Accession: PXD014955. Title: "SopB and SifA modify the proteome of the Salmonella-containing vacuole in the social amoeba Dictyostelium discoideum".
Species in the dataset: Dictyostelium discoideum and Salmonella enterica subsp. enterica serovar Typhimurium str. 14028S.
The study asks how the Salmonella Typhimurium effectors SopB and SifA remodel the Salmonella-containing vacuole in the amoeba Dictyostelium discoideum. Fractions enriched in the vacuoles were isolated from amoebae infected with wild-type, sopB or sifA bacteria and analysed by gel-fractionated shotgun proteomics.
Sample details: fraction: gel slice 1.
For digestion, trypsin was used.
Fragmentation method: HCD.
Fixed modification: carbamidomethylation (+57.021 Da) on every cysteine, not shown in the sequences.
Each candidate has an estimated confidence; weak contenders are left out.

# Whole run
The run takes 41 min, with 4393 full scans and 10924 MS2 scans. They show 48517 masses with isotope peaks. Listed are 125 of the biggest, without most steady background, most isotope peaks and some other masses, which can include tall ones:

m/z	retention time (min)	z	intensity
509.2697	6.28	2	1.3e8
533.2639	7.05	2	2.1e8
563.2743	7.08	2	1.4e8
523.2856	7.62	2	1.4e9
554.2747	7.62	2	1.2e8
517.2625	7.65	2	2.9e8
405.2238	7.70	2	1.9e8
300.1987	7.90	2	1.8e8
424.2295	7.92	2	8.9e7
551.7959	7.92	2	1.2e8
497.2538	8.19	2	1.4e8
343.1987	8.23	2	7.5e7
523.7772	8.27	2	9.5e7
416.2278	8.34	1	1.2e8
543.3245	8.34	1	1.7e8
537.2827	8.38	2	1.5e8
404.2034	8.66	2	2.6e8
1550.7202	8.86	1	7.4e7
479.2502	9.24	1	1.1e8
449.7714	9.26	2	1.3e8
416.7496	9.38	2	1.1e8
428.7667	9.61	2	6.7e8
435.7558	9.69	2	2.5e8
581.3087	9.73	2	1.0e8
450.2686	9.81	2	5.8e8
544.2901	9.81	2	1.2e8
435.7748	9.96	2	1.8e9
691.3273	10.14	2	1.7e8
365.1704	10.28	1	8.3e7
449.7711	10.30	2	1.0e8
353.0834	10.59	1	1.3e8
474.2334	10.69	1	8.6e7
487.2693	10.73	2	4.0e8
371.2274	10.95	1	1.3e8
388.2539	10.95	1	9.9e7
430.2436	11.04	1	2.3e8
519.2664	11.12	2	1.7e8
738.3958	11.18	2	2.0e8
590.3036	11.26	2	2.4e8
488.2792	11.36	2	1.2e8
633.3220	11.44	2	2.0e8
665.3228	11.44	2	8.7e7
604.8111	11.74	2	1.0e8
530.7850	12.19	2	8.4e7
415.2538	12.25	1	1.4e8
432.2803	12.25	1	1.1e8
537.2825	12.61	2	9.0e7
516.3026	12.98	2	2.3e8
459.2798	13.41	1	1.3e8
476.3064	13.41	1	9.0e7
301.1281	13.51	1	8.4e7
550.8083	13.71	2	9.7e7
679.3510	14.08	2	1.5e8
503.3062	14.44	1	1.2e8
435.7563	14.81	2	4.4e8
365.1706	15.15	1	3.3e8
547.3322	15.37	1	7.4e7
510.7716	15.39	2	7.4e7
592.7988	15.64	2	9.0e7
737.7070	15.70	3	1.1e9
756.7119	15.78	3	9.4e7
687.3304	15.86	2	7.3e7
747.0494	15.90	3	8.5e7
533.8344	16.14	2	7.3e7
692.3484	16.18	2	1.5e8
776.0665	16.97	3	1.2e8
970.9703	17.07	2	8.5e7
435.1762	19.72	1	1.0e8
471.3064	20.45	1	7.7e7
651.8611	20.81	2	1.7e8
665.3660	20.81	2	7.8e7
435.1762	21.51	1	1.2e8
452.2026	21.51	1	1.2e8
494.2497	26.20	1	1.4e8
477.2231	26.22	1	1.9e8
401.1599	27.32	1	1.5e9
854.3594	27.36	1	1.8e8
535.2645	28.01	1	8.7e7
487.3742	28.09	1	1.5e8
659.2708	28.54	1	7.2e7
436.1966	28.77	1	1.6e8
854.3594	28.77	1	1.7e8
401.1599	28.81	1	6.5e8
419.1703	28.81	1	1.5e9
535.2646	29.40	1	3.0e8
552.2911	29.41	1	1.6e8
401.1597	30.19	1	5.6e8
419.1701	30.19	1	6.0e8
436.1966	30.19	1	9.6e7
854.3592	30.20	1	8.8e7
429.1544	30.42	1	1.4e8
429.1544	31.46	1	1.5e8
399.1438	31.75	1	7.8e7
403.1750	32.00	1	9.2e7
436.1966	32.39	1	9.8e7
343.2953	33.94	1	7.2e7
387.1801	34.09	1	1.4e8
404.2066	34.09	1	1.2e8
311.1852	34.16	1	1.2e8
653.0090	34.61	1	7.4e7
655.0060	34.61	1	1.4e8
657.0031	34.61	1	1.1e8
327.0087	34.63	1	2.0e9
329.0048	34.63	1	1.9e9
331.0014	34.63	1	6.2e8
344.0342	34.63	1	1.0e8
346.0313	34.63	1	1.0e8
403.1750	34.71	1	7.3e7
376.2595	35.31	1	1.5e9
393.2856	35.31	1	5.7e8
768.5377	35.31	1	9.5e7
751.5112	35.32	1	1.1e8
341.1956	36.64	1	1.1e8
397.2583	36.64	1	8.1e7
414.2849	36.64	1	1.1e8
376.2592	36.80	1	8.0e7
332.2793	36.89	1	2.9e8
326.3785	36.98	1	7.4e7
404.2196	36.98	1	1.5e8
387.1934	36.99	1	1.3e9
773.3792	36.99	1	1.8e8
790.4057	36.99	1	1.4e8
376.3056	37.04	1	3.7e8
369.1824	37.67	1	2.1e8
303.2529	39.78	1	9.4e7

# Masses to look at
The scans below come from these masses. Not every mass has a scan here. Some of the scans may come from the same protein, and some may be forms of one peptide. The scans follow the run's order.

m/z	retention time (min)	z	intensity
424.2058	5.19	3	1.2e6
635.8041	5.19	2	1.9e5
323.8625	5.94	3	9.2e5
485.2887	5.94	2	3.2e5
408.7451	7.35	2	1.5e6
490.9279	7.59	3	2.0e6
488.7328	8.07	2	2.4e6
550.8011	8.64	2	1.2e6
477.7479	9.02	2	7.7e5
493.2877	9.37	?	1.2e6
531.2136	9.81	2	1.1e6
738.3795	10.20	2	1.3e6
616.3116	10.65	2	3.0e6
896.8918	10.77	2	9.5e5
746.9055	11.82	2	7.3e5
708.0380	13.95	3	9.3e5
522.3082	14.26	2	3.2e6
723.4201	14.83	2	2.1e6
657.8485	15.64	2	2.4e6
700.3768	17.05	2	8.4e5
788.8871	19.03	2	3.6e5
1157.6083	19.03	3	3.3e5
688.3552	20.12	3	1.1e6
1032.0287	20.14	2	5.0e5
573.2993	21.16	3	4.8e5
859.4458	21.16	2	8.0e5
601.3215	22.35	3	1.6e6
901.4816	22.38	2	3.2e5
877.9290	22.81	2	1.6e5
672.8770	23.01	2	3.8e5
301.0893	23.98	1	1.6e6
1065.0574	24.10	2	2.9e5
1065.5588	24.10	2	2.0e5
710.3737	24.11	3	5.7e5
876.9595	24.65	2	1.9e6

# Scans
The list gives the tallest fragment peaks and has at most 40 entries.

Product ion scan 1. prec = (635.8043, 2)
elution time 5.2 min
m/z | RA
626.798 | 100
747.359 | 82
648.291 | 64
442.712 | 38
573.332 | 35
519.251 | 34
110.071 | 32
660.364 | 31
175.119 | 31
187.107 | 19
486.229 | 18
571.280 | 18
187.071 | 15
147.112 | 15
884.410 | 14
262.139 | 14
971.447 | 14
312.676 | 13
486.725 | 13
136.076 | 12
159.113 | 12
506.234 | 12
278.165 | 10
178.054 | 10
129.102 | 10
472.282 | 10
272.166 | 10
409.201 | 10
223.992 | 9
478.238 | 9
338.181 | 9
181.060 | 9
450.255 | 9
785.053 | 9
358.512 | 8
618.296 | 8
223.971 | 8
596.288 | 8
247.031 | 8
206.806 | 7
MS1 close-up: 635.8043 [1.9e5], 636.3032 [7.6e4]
Fragment matches:
175.119: y1
519.251: y4
648.291: y5
747.359: y6
884.410: y7
442.712: y7++
971.447: y8
486.229: y8++
571.280: y10++
187.071: b2
506.234: b5-H2O
626.798: prec-H2O++
338.181: internal LSH
110.071: imm(H)
Peptide candidates:
  EGLSHVESQER (near certain, 99%)

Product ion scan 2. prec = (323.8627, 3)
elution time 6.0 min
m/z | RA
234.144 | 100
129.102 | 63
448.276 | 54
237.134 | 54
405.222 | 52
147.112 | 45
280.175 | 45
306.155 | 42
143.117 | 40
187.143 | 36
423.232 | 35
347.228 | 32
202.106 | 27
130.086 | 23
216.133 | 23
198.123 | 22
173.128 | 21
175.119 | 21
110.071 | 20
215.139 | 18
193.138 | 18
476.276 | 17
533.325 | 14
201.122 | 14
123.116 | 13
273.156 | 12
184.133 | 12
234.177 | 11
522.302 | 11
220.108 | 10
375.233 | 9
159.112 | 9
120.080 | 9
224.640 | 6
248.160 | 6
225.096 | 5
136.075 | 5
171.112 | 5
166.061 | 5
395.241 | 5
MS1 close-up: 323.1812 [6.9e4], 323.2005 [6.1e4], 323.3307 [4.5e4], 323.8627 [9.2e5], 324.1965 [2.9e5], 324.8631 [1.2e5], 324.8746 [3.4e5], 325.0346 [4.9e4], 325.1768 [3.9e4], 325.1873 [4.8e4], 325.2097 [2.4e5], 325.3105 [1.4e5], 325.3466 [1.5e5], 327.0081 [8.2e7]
Fragment matches:
147.112: y1
234.144: y2
347.228: y3
448.276: y4
224.640: y4++
237.134: b2
423.232: b4
522.302: b5
129.102: y1-H2O
130.086: y1-NH3
216.133: y2-H2O
306.155: b3-H2O
405.222: b4-H2O
395.241: a4
173.128: internal VT-CO
187.143: internal TL-CO
201.122: internal VT
215.139: internal TL
225.096: internal HS
110.071: imm(H)
Peptide candidates:
  VHSVVTLSK (near certain, 99%)

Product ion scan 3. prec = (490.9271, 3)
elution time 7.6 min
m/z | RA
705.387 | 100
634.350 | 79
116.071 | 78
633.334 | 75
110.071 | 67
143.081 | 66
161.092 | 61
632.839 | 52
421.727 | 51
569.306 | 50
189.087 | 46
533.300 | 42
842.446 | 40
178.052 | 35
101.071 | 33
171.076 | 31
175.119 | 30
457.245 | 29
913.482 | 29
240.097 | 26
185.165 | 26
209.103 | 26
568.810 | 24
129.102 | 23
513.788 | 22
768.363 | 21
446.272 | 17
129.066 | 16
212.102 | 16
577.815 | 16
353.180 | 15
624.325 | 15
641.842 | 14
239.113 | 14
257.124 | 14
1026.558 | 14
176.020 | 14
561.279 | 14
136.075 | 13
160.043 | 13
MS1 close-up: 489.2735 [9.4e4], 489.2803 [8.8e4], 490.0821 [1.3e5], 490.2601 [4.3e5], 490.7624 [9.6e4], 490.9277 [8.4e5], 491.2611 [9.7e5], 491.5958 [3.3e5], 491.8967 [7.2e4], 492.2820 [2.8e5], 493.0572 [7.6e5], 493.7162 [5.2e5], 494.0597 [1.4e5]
Fragment matches:
175.119: y1
446.272: y4
533.300: y5
634.350: y6
705.387: y7
842.446: y8
421.727: y8++
913.482: y9
457.245: y9++
1026.558: y10
513.788: y10++
577.815: y11++
641.842: y12++
189.087: b2
568.810: y11-H2O++
569.306: y11-NH3++
632.839: y12-H2O++
633.334: y12-NH3++
171.076: b2-H2O
161.092: a2
209.103: internal AH
257.124: internal QQ
101.071: imm(Q)
110.071: imm(H)
Peptide candidates:
  STQQLAHATSSLAR (near certain, 99%)

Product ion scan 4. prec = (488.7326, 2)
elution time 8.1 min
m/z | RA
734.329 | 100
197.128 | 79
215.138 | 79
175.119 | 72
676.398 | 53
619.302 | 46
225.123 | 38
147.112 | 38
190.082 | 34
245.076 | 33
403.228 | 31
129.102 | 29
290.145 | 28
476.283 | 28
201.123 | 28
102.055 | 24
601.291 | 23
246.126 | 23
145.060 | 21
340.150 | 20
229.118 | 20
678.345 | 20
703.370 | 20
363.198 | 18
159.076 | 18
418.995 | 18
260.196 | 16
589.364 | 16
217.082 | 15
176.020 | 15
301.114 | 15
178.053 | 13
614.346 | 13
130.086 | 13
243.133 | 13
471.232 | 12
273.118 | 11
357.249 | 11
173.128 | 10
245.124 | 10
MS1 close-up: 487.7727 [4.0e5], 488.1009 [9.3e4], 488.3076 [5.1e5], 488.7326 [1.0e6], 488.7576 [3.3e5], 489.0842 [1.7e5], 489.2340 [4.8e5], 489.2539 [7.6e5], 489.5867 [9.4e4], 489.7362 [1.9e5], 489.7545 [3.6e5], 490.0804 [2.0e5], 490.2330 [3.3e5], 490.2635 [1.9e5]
Fragment matches:
175.119: y1
290.145: y2
403.228: y3
619.302: y5
734.329: y6
243.133: b2
273.118: y2-NH3
601.291: y5-H2O
225.123: b2-H2O
340.150: b3-H2O
102.055: a1
215.138: a2
173.128: internal SL-CO
201.123: internal SL
217.082: internal ES
229.118: internal LD
245.076: internal DE
Peptide candidates:
  ELDESLDR (near certain, 98%)

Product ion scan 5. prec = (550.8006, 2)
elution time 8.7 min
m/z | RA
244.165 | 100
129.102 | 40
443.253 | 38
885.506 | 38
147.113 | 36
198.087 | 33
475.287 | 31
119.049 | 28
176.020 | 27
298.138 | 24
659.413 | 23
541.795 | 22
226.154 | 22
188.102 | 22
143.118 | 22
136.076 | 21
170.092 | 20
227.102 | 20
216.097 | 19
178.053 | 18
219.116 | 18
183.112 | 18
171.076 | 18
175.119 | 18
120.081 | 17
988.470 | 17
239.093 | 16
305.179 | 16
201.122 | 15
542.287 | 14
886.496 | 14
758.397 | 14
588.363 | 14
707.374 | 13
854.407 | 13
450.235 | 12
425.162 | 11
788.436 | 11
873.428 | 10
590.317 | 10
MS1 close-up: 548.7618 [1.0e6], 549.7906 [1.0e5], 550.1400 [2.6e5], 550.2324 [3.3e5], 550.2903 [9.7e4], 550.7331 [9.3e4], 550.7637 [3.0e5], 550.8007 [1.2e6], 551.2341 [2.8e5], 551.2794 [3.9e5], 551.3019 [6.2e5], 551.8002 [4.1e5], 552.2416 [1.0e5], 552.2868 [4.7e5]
Fragment matches:
147.113: y1
305.179: y3
475.287: y5
588.363: y6
659.413: y7
788.436: y8
885.506: y9
443.253: y9++
216.097: b2
129.102: y1-H2O
201.122: y2-NH3
198.087: b2-H2O
425.162: b4-NH3
188.102: a2
541.795: prec-H2O++
542.287: prec-NH3++
298.138: internal PEA
Peptide candidates:
  QSPEAIGISAK (near certain, 99%)

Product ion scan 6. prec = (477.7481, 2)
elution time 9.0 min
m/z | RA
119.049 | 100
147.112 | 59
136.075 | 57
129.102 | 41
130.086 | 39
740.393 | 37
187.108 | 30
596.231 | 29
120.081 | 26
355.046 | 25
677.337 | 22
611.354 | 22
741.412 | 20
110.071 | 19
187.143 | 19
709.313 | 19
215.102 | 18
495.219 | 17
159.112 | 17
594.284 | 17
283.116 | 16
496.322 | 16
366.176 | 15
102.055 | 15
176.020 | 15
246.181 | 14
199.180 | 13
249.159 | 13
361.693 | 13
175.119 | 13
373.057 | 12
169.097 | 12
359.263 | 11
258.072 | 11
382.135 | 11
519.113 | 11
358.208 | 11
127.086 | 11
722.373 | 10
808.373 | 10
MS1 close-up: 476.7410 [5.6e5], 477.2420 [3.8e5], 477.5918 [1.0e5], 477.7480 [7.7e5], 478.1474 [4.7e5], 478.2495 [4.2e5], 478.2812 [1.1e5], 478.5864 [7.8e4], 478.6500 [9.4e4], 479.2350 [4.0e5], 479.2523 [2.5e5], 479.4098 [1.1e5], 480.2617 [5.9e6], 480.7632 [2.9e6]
Fragment matches:
147.112: y1
246.181: y2
359.263: y3
496.322: y4
611.354: y5
740.393: y6
215.102: b2
596.231: b5
709.313: b6
808.373: b7
129.102: y1-H2O
130.086: y1-NH3
722.373: y6-H2O
361.693: y6-H2O++
187.108: a2
366.176: internal DHL
382.135: internal EDH
495.219: internal EDHL
102.055: imm(E)
110.071: imm(H)
Peptide candidates:
  S(+27.99)VEDHLVK (toss-up, 45%)
  (+27.99)-SVEDHLVK (toss-up, 40%)

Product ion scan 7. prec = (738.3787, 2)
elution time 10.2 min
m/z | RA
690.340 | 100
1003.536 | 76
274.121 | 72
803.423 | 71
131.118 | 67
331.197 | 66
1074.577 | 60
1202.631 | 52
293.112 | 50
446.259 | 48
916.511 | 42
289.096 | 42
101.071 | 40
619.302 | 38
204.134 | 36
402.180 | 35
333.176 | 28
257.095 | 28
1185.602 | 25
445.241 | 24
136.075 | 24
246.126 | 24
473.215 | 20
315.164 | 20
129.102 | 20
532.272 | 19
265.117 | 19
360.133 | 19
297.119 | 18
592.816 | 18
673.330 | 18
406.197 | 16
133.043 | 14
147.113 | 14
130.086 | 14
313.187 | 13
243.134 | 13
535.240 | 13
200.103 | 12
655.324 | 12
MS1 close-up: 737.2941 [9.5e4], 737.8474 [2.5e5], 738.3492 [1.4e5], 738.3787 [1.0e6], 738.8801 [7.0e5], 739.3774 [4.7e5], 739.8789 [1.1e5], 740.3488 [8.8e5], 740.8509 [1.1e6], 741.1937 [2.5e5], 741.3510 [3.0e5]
Fragment matches:
147.113: y1
331.197: y3
445.241: y4
532.272: y5
619.302: y6
690.340: y7
803.423: y8
916.511: y9
1003.536: y10
1074.577: y11
1202.631: y12
274.121: b2
402.180: b3
473.215: b4
673.330: b6
129.102: y1-H2O
130.086: y1-NH3
313.187: y3-H2O
1185.602: y12-NH3
592.816: y12-H2O++
655.324: b6-H2O
246.126: a2
200.103: internal QA
289.096: internal CQ
360.133: internal CQA
101.071: imm(Q)
133.043: imm(C(cam))
Peptide candidates:
  LCQASLIASSNPSK (near certain, 99%)

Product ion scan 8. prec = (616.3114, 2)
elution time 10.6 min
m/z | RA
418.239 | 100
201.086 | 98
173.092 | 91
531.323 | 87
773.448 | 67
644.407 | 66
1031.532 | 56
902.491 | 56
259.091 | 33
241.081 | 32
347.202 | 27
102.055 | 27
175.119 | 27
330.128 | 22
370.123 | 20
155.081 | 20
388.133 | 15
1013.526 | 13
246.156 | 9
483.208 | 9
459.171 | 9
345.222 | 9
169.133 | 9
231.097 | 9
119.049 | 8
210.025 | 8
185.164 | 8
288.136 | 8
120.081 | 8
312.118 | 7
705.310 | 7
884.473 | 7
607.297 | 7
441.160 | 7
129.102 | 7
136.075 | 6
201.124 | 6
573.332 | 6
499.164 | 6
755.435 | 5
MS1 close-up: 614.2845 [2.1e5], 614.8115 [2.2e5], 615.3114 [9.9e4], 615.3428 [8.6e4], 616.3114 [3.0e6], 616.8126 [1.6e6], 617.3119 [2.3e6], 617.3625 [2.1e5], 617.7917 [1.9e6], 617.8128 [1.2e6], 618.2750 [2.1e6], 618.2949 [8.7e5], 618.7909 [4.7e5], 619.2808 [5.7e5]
Fragment matches:
175.119: y1
246.156: y2
347.202: y3
418.239: y4
531.323: y5
644.407: y6
773.448: y7
902.491: y8
1031.532: y9
201.086: b2
330.128: b3
459.171: b4
755.435: y7-H2O
884.473: y8-H2O
1013.526: y9-H2O
312.118: b3-H2O
441.160: b4-H2O
173.092: a2
231.097: internal EE-CO
241.081: internal EE-H2O
259.091: internal EE
370.123: internal EEE-H2O
388.133: internal EEE
102.055: imm(E)
Peptide candidates:
  AEEEELIATAR (near certain, 99%)

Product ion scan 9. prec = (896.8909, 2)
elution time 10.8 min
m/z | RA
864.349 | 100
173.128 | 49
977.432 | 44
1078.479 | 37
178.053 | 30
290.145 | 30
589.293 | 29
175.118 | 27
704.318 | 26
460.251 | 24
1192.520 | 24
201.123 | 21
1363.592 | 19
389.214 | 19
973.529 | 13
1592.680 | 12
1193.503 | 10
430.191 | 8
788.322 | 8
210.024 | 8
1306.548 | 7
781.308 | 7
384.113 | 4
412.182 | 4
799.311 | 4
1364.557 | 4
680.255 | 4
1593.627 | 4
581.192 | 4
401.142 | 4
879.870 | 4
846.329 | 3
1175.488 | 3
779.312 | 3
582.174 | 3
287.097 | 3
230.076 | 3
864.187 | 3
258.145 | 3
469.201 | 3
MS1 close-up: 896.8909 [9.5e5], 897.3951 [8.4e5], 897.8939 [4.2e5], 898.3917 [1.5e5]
Fragment matches:
175.118: y1
290.145: y2
389.214: y3
460.251: y4
589.293: y5
704.318: y6
864.349: y7
977.432: y8
1078.479: y9
1192.520: y10
1363.592: y12
201.123: b2
258.145: b3
430.191: b5
1175.488: y10-NH3
788.322: y15-NH3++
412.182: b5-H2O
469.201: b6-H2O
173.128: a2
230.076: internal GGD
287.097: internal DGN
401.142: internal DGNN
Peptide candidates:
  SLGGDGNNTICDEAVDR (near certain, 99%)

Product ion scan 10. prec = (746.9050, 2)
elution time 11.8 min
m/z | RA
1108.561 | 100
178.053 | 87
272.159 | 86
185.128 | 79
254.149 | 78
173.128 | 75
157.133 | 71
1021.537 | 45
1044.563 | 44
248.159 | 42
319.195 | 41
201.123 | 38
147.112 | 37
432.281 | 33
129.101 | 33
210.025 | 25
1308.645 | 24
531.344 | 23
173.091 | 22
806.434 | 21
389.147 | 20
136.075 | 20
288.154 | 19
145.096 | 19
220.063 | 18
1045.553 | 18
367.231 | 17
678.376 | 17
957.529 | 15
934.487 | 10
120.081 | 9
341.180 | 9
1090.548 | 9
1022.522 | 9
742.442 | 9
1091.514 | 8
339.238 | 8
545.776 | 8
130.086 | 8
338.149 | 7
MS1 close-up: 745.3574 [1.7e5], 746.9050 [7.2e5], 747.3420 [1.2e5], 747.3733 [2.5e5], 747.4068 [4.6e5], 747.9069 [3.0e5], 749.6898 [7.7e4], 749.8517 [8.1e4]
Fragment matches:
147.112: y1
248.159: y2
319.195: y3
432.281: y4
531.344: y5
678.376: y6
806.434: y7
934.487: y8
1021.537: y9
1108.561: y10
185.128: b2
272.159: b3
129.101: y1-H2O
130.086: y1-NH3
742.442: y7-CH4SO
957.529: y9-CH4SO
1044.563: y10-CH4SO
1090.548: y10-H2O
545.776: y10-H2O++
254.149: b3-H2O
367.231: b4-H2O
157.133: a2
145.096: internal AT-CO
173.091: internal AT
173.128: internal LS-CO
201.123: internal LS
288.154: internal SIS
Peptide candidates:
  ALSISSQQM(+15.99)VLATK (near certain, 99%)

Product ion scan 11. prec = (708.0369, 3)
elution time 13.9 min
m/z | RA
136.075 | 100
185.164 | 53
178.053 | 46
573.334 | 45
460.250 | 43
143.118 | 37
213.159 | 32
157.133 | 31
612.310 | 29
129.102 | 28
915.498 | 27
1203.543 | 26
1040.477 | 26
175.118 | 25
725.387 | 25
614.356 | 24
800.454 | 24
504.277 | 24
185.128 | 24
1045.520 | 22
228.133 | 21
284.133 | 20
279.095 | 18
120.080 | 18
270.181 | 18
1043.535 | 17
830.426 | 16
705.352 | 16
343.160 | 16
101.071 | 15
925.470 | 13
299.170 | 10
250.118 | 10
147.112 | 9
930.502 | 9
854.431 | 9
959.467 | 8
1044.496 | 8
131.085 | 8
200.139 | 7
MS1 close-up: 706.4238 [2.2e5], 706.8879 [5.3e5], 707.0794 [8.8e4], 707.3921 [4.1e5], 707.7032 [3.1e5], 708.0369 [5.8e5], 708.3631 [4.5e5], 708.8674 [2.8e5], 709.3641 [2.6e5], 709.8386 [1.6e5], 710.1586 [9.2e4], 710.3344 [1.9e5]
Fragment matches:
147.112: y1
460.250: y4
573.334: y5
800.454: y7
1043.535: y9
830.426: y14++
185.128: b2
299.170: b3
705.352: b6
915.498: b8
129.102: y1-H2O
200.139: y2-H2O
157.133: a2
101.071: imm(Q)
136.075: imm(Y)
Peptide candidates:
  IANYKDPIYDQNLINQAK selected as M+1 (near certain, 99%)

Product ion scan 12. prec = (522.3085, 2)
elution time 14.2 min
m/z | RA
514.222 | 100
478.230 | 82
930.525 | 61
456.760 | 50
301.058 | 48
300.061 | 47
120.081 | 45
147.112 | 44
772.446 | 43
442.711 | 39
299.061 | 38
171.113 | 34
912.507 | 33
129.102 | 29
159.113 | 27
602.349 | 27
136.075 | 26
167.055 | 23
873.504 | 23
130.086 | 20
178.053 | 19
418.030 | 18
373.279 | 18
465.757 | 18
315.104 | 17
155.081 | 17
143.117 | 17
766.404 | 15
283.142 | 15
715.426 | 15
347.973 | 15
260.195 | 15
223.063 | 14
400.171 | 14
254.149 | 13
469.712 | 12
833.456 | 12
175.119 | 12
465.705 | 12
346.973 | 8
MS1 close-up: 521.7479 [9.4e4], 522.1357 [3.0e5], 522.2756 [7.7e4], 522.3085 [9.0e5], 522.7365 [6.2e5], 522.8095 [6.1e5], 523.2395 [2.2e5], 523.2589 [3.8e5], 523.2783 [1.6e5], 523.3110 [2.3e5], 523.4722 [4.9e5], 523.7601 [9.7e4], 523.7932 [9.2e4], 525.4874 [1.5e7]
Fragment matches:
147.112: y1
260.195: y2
373.279: y3
602.349: y5
715.426: y6
772.446: y7
873.504: y8
930.525: y9
465.757: y9++
171.113: b2
129.102: y1-H2O
130.086: y1-NH3
912.507: y9-H2O
456.760: y9-H2O++
254.149: b3-H2O
766.404: b8-H2O
143.117: a2
Peptide candidates:
  IGTGINDLLK (near certain, 99%)

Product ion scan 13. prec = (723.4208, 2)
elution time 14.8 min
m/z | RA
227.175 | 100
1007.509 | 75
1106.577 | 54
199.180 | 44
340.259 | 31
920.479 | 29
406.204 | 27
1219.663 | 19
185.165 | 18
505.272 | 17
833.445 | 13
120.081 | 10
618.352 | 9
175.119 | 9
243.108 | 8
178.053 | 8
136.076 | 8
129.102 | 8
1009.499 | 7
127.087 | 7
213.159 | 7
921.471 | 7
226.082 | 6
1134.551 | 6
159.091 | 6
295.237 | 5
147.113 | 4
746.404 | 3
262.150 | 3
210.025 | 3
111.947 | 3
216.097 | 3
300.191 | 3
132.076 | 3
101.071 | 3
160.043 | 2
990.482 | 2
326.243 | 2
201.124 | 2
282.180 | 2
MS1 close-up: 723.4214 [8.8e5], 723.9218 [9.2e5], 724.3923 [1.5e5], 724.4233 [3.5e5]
Fragment matches:
175.119: y1
262.150: y2
406.204: y4
505.272: y5
618.352: y6
833.445: y8
920.479: y9
1007.509: y10
1106.577: y11
1219.663: y12
227.175: b2
340.259: b3
990.482: y10-NH3
199.180: a2
185.165: internal IV-CO
213.159: internal IV
216.097: internal SQ
282.180: internal IVS-H2O
300.191: internal IVS
326.243: internal LIV
101.071: imm(Q)
Peptide candidates:
  LLIVSSSQLVGSSR (near certain, 99%)

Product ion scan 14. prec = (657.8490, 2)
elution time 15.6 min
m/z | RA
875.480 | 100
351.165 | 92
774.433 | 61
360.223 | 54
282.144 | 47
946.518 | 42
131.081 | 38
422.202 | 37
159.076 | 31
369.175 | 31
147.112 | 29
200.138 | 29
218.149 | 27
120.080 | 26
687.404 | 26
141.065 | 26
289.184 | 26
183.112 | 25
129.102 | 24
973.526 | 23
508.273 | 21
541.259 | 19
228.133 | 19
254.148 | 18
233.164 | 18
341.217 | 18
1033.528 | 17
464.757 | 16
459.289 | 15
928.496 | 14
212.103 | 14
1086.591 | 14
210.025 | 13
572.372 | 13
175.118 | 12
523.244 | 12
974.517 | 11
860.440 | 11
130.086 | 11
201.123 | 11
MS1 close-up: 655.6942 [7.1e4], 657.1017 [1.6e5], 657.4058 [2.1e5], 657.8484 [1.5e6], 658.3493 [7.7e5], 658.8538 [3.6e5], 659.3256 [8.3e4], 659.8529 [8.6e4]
Fragment matches:
147.112: y1
218.149: y2
289.184: y3
360.223: y4
459.289: y5
572.372: y6
687.404: y7
774.433: y8
875.480: y9
946.518: y10
282.144: b3
369.175: b4
541.259: b6
129.102: y1-H2O
130.086: y1-NH3
200.138: y2-H2O
201.123: y2-NH3
464.757: y10-H2O++
508.273: y11-H2O++
351.165: b4-H2O
422.202: b5-H2O
523.244: b6-H2O
183.112: a2
254.148: a3
131.081: internal AS-CO
141.065: internal AS-H2O
159.076: internal AS
Peptide candidates:
  (-17.03)-QVASATSDLVAAAK (near certain, 99%)

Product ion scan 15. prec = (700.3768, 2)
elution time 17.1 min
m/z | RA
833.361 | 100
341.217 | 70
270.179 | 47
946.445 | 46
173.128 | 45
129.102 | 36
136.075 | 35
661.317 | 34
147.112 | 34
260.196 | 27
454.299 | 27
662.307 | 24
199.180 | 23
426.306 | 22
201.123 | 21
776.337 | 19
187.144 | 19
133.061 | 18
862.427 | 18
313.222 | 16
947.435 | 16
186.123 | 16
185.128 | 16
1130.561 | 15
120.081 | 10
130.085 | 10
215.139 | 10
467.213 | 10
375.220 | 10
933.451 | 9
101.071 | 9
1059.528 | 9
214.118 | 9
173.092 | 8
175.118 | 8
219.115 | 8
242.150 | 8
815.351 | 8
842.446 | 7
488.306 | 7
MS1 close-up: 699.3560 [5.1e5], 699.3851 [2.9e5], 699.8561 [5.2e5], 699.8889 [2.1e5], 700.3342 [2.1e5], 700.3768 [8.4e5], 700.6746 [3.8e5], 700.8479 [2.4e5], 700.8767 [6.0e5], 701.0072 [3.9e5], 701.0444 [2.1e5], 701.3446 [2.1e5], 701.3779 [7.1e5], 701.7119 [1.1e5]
Fragment matches:
147.112: y1
260.196: y2
375.220: y3
661.317: y6
776.337: y7
833.361: y8
946.445: y9
1059.528: y10
1130.561: y11
270.179: b3
341.217: b4
454.299: b5
130.085: y1-NH3
815.351: y8-H2O
129.102: a2
313.222: a4
426.306: a5
185.128: internal IA
Peptide candidates:
  GVIALLGN(+0.98)GNDDLK (very likely, 95%)

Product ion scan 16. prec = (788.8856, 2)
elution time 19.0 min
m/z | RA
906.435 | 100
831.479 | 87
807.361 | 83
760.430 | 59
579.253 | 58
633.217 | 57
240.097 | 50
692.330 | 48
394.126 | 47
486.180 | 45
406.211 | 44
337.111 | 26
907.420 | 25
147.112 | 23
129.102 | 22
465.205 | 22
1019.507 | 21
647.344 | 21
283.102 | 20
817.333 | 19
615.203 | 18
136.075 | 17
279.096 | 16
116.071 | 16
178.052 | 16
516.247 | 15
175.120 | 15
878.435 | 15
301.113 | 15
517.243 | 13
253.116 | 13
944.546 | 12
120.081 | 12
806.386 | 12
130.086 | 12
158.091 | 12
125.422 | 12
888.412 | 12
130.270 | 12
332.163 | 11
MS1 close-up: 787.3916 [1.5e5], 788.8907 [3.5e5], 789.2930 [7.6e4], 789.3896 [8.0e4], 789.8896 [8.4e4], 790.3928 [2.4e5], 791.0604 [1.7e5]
Fragment matches:
147.112: y1
406.211: y3
647.344: y5
760.430: y6
831.479: y7
944.546: y8
486.180: b5
633.217: b6
817.333: b8
129.102: y1-H2O
130.086: y1-NH3
517.243: y4-NH3
615.203: b6-H2O
332.163: internal M(+15.99)LA
Peptide candidates:
  (-17.03)-QTTGDM(+15.99)LALLQCVK (near certain, 99%)

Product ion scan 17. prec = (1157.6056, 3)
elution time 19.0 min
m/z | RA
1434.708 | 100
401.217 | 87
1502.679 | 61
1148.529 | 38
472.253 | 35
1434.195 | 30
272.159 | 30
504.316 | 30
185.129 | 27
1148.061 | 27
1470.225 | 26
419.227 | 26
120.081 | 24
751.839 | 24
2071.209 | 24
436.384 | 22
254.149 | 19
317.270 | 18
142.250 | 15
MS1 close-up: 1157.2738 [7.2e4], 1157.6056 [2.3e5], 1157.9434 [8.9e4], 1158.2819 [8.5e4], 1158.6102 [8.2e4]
Fragment matches:
1502.679: y14
751.839: y14++
1434.708: y28++
1470.225: y29++
185.129: b2
272.159: b3
419.227: b4
254.149: b3-H2O
401.217: b4-H2O
120.081: imm(F)
Peptide candidates:
  ALSFIAPSLVN(+0.98)TTKPALATAPDADAQNDLVTESK (toss-up, 50%)
  ALSFIAPSLVNTTKPALATAPDADAQNDLVTESK selected as M+1 (long shot, 10%)

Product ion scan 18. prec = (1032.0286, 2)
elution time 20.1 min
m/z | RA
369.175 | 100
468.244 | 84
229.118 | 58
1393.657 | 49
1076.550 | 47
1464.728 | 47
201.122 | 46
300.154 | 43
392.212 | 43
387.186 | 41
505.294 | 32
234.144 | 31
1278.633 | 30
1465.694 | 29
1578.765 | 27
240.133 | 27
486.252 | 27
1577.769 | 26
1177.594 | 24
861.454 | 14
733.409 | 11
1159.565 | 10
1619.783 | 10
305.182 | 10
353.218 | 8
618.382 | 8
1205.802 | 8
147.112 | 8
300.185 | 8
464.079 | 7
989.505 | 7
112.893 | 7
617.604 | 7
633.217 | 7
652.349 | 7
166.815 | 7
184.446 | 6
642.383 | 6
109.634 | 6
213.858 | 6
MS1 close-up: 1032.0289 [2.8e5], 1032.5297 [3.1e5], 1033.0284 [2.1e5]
Fragment matches:
147.112: y1
234.144: y2
305.182: y3
392.212: y4
505.294: y5
618.382: y6
733.409: y7
861.454: y8
989.505: y9
1076.550: y10
1177.594: y11
1278.633: y12
1393.657: y13
1464.728: y14
1577.769: y15
229.118: b2
300.154: b3
387.186: b4
486.252: b5
369.175: b4-H2O
468.244: b5-H2O
201.122: a2
1578.765: y15 iso1
Peptide candidates:
  DIASVLADTTSQQDILSASK (near certain, 99%)

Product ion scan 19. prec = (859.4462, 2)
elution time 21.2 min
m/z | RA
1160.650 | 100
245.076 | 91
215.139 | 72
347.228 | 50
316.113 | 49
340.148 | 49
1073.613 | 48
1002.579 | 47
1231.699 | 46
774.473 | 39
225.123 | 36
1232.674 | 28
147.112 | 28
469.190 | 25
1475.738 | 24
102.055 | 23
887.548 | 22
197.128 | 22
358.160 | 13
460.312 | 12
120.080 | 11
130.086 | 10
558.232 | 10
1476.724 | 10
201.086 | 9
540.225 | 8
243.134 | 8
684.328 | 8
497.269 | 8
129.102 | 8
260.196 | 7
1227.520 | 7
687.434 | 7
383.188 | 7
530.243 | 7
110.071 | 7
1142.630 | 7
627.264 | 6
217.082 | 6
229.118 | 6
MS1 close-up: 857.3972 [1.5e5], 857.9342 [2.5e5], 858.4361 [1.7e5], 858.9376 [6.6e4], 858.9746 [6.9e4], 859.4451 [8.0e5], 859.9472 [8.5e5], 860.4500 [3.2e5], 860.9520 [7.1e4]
Fragment matches:
147.112: y1
260.196: y2
347.228: y3
460.312: y4
687.434: y6
774.473: y7
887.548: y8
1002.579: y9
1073.613: y10
1160.650: y11
1231.699: y12
1475.738: y14
243.134: b2
358.160: b3
558.232: b5
129.102: y1-H2O
130.086: y1-NH3
1142.630: y11-H2O
225.123: b2-H2O
340.148: b3-H2O
469.190: b4-H2O
540.225: b5-H2O
627.264: b6-H2O
102.055: a1
215.139: a2
530.243: a5
201.086: internal EA
217.082: internal DE-CO
229.118: internal LD
245.076: internal DE
316.113: internal DEA
Peptide candidates:
  ELDEASADISNLLSLK (near certain, 99%)

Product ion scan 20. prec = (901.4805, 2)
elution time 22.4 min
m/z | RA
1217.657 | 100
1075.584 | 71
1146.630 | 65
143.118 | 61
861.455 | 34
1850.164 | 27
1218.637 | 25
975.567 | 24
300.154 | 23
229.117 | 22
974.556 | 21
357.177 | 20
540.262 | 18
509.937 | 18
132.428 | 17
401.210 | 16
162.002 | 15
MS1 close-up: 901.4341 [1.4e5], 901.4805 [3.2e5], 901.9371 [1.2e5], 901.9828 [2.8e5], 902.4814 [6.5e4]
Fragment matches:
861.455: y9
974.556: y10
1075.584: y11
1146.630: y12
1217.657: y13
229.117: b2
300.154: b3
357.177: internal AEGV
975.567: y10 iso1
Peptide candidates:
  LDAEGVAATIVDASSAIAK (very likely, 90%)

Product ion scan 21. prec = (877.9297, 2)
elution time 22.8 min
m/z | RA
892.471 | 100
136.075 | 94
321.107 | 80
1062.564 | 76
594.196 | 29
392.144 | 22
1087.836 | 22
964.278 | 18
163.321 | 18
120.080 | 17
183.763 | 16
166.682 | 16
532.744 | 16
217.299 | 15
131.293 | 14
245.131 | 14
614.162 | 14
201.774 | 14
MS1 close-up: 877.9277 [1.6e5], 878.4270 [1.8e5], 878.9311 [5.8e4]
Fragment matches:
892.471: y8
1062.564: y10
321.107: b2
392.144: b3
594.196: b5
120.080: imm(F)
136.075: imm(Y)
Peptide candidates:
  (+27.99)-EYADSVGIPFLETSAK (toss-up, 40%)

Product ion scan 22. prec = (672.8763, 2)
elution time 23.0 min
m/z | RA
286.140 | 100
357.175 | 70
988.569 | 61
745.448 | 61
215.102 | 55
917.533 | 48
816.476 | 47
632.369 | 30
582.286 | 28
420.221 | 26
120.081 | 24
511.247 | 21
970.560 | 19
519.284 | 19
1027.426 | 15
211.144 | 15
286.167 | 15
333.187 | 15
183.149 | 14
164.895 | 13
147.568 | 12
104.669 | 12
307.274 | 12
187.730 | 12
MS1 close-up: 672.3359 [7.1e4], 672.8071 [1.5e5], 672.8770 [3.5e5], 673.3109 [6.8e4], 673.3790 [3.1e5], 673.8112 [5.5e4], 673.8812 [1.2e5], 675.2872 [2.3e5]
Fragment matches:
333.187: y3
420.221: y4
519.284: y5
632.369: y6
745.448: y7
816.476: y8
917.533: y9
988.569: y10
215.102: b2
286.140: b3
357.175: b4
970.560: y10-H2O
511.247: b6-H2O
582.286: b7-H2O
Peptide candidates:
  (+27.99)-SVAAATALLVSASR (likely, 75%)
  S(+27.99)VAAATALLVSASR (long shot, 15%)

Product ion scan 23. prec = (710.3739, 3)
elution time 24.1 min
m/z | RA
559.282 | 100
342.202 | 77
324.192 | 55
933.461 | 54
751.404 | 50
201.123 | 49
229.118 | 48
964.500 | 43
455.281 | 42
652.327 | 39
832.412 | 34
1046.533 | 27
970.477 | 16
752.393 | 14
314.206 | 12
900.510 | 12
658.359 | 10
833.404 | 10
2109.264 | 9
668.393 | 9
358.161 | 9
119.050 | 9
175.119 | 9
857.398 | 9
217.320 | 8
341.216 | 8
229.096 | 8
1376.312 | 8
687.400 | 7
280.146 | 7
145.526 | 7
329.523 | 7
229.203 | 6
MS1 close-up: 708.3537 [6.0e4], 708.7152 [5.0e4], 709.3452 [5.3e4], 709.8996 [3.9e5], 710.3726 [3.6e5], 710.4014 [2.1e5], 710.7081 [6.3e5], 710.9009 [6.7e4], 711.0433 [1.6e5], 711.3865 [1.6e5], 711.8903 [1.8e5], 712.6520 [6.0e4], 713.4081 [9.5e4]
Fragment matches:
175.119: y1
559.282: y5
280.146: y5++
658.359: y6
832.412: y8
933.461: y9
1046.533: y10
229.118: b2
358.161: b3
857.398: b8
970.477: b9
201.123: a2
341.216: internal NLL
Peptide candidates:
  DLESAINNLLITSSVPASER (near certain, 99%)

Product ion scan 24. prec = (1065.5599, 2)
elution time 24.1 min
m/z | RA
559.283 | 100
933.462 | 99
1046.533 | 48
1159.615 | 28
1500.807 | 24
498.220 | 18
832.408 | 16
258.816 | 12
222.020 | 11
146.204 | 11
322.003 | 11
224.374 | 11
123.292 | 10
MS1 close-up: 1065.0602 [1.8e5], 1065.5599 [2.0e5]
Fragment matches:
559.283: y5
832.408: y8
933.462: y9
1046.533: y10
1159.615: y11
1500.807: y14
498.220: b5-H2O
Peptide candidates:
  DLESAINNLLITSSVPASER selected as M+1 (very likely, 90%)

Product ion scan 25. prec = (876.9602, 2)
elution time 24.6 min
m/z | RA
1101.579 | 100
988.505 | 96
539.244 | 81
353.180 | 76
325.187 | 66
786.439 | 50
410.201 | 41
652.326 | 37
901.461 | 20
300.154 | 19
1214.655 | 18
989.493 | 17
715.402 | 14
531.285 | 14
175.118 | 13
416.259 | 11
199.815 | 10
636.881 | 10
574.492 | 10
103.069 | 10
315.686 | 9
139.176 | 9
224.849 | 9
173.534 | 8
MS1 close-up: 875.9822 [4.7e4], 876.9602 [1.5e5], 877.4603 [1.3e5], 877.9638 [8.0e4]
Fragment matches:
175.118: y1
416.259: y3
531.285: y4
715.402: y6
786.439: y7
901.461: y8
988.505: y9
1101.579: y10
1214.655: y11
353.180: b4
410.201: b5
539.244: b6
652.326: b7
325.187: a4
300.154: internal IGE
Peptide candidates:
  (-17.03)-QGAIGEILSDAAIDQIR (near certain, 99%)

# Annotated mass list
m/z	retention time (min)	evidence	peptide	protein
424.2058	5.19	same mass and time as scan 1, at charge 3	EGLSHVESQER	talA
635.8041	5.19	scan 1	EGLSHVESQER	talA
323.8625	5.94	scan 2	VHSVVTLSK	talA
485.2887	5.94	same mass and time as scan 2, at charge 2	VHSVVTLSK	talA
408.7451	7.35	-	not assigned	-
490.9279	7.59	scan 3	STQQLAHATSSLAR	talA
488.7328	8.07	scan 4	ELDESLDR	talA
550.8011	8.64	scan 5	QSPEAIGISAK	talA
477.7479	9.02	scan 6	S(+27.99)VEDHLVK (site uncertain)	talA
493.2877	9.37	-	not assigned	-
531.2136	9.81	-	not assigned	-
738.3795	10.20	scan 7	LCQASLIASSNPSK	talA
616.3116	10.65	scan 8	AEEEELIATAR	talA
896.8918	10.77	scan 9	SLGGDGNNTICDEAVDR	talA
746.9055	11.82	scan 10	ALSISSQQM(+15.99)VLATK	talA
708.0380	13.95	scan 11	IANYKDPIYDQNLINQAK selected as M+1	talA
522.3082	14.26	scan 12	IGTGINDLLK	talA
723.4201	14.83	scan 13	LLIVSSSQLVGSSR	talA
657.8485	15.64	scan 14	(-17.03)-QVASATSDLVAAAK	talA
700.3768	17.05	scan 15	GVIALLGN(+0.98)GNDDLK	talA
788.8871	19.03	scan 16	(-17.03)-QTTGDM(+15.99)LALLQCVK	talA
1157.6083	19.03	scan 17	ALSFIAPSLVN(+0.98)TTKPALATAPDADAQNDLVTESK (only a guess)	talA, if the peptide is right
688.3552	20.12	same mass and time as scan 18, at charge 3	DIASVLADTTSQQDILSASK	talA
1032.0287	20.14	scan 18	DIASVLADTTSQQDILSASK	talA
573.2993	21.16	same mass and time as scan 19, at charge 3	ELDEASADISNLLSLK	talA
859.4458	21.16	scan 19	ELDEASADISNLLSLK	talA
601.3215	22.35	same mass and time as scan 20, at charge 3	LDAEGVAATIVDASSAIAK	talA
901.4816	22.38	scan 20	LDAEGVAATIVDASSAIAK	talA
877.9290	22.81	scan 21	(+27.99)-EYADSVGIPFLETSAK (only a guess)	rab1B, if the peptide is right
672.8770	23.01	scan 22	(+27.99)-SVAAATALLVSASR (site uncertain)	talA
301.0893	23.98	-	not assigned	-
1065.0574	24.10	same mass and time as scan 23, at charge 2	DLESAINNLLITSSVPASER	talA
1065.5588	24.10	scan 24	DLESAINNLLITSSVPASER selected as M+1	talA
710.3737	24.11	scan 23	DLESAINNLLITSSVPASER	talA
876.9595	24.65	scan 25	(-17.03)-QGAIGEILSDAAIDQIR	talA

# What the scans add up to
- Scans 1, 2, 3, 4, 5, 6, 7, 8, 9, 10, 11, 12, 13, 14, 15, 16, 18, 19, 20, 22, 23, 24 and 25: 22 peptides of Talin-A (talA, P0CE95). These scans cover residues 1157-1172, 1276-1301, 1305-1321, 1479-1492, 1514-1533, 1639-1649, 1657-1666, 1670-1680, 1723-1736, 1769-1776, 1917-1933, 1983-1996, 2022-2055, 2175-2188, 2197-2210, 2231-2239, 2294-2312, 2375-2399 and 2421-2434 of its 2492 residues. Scan 17 may belong here too.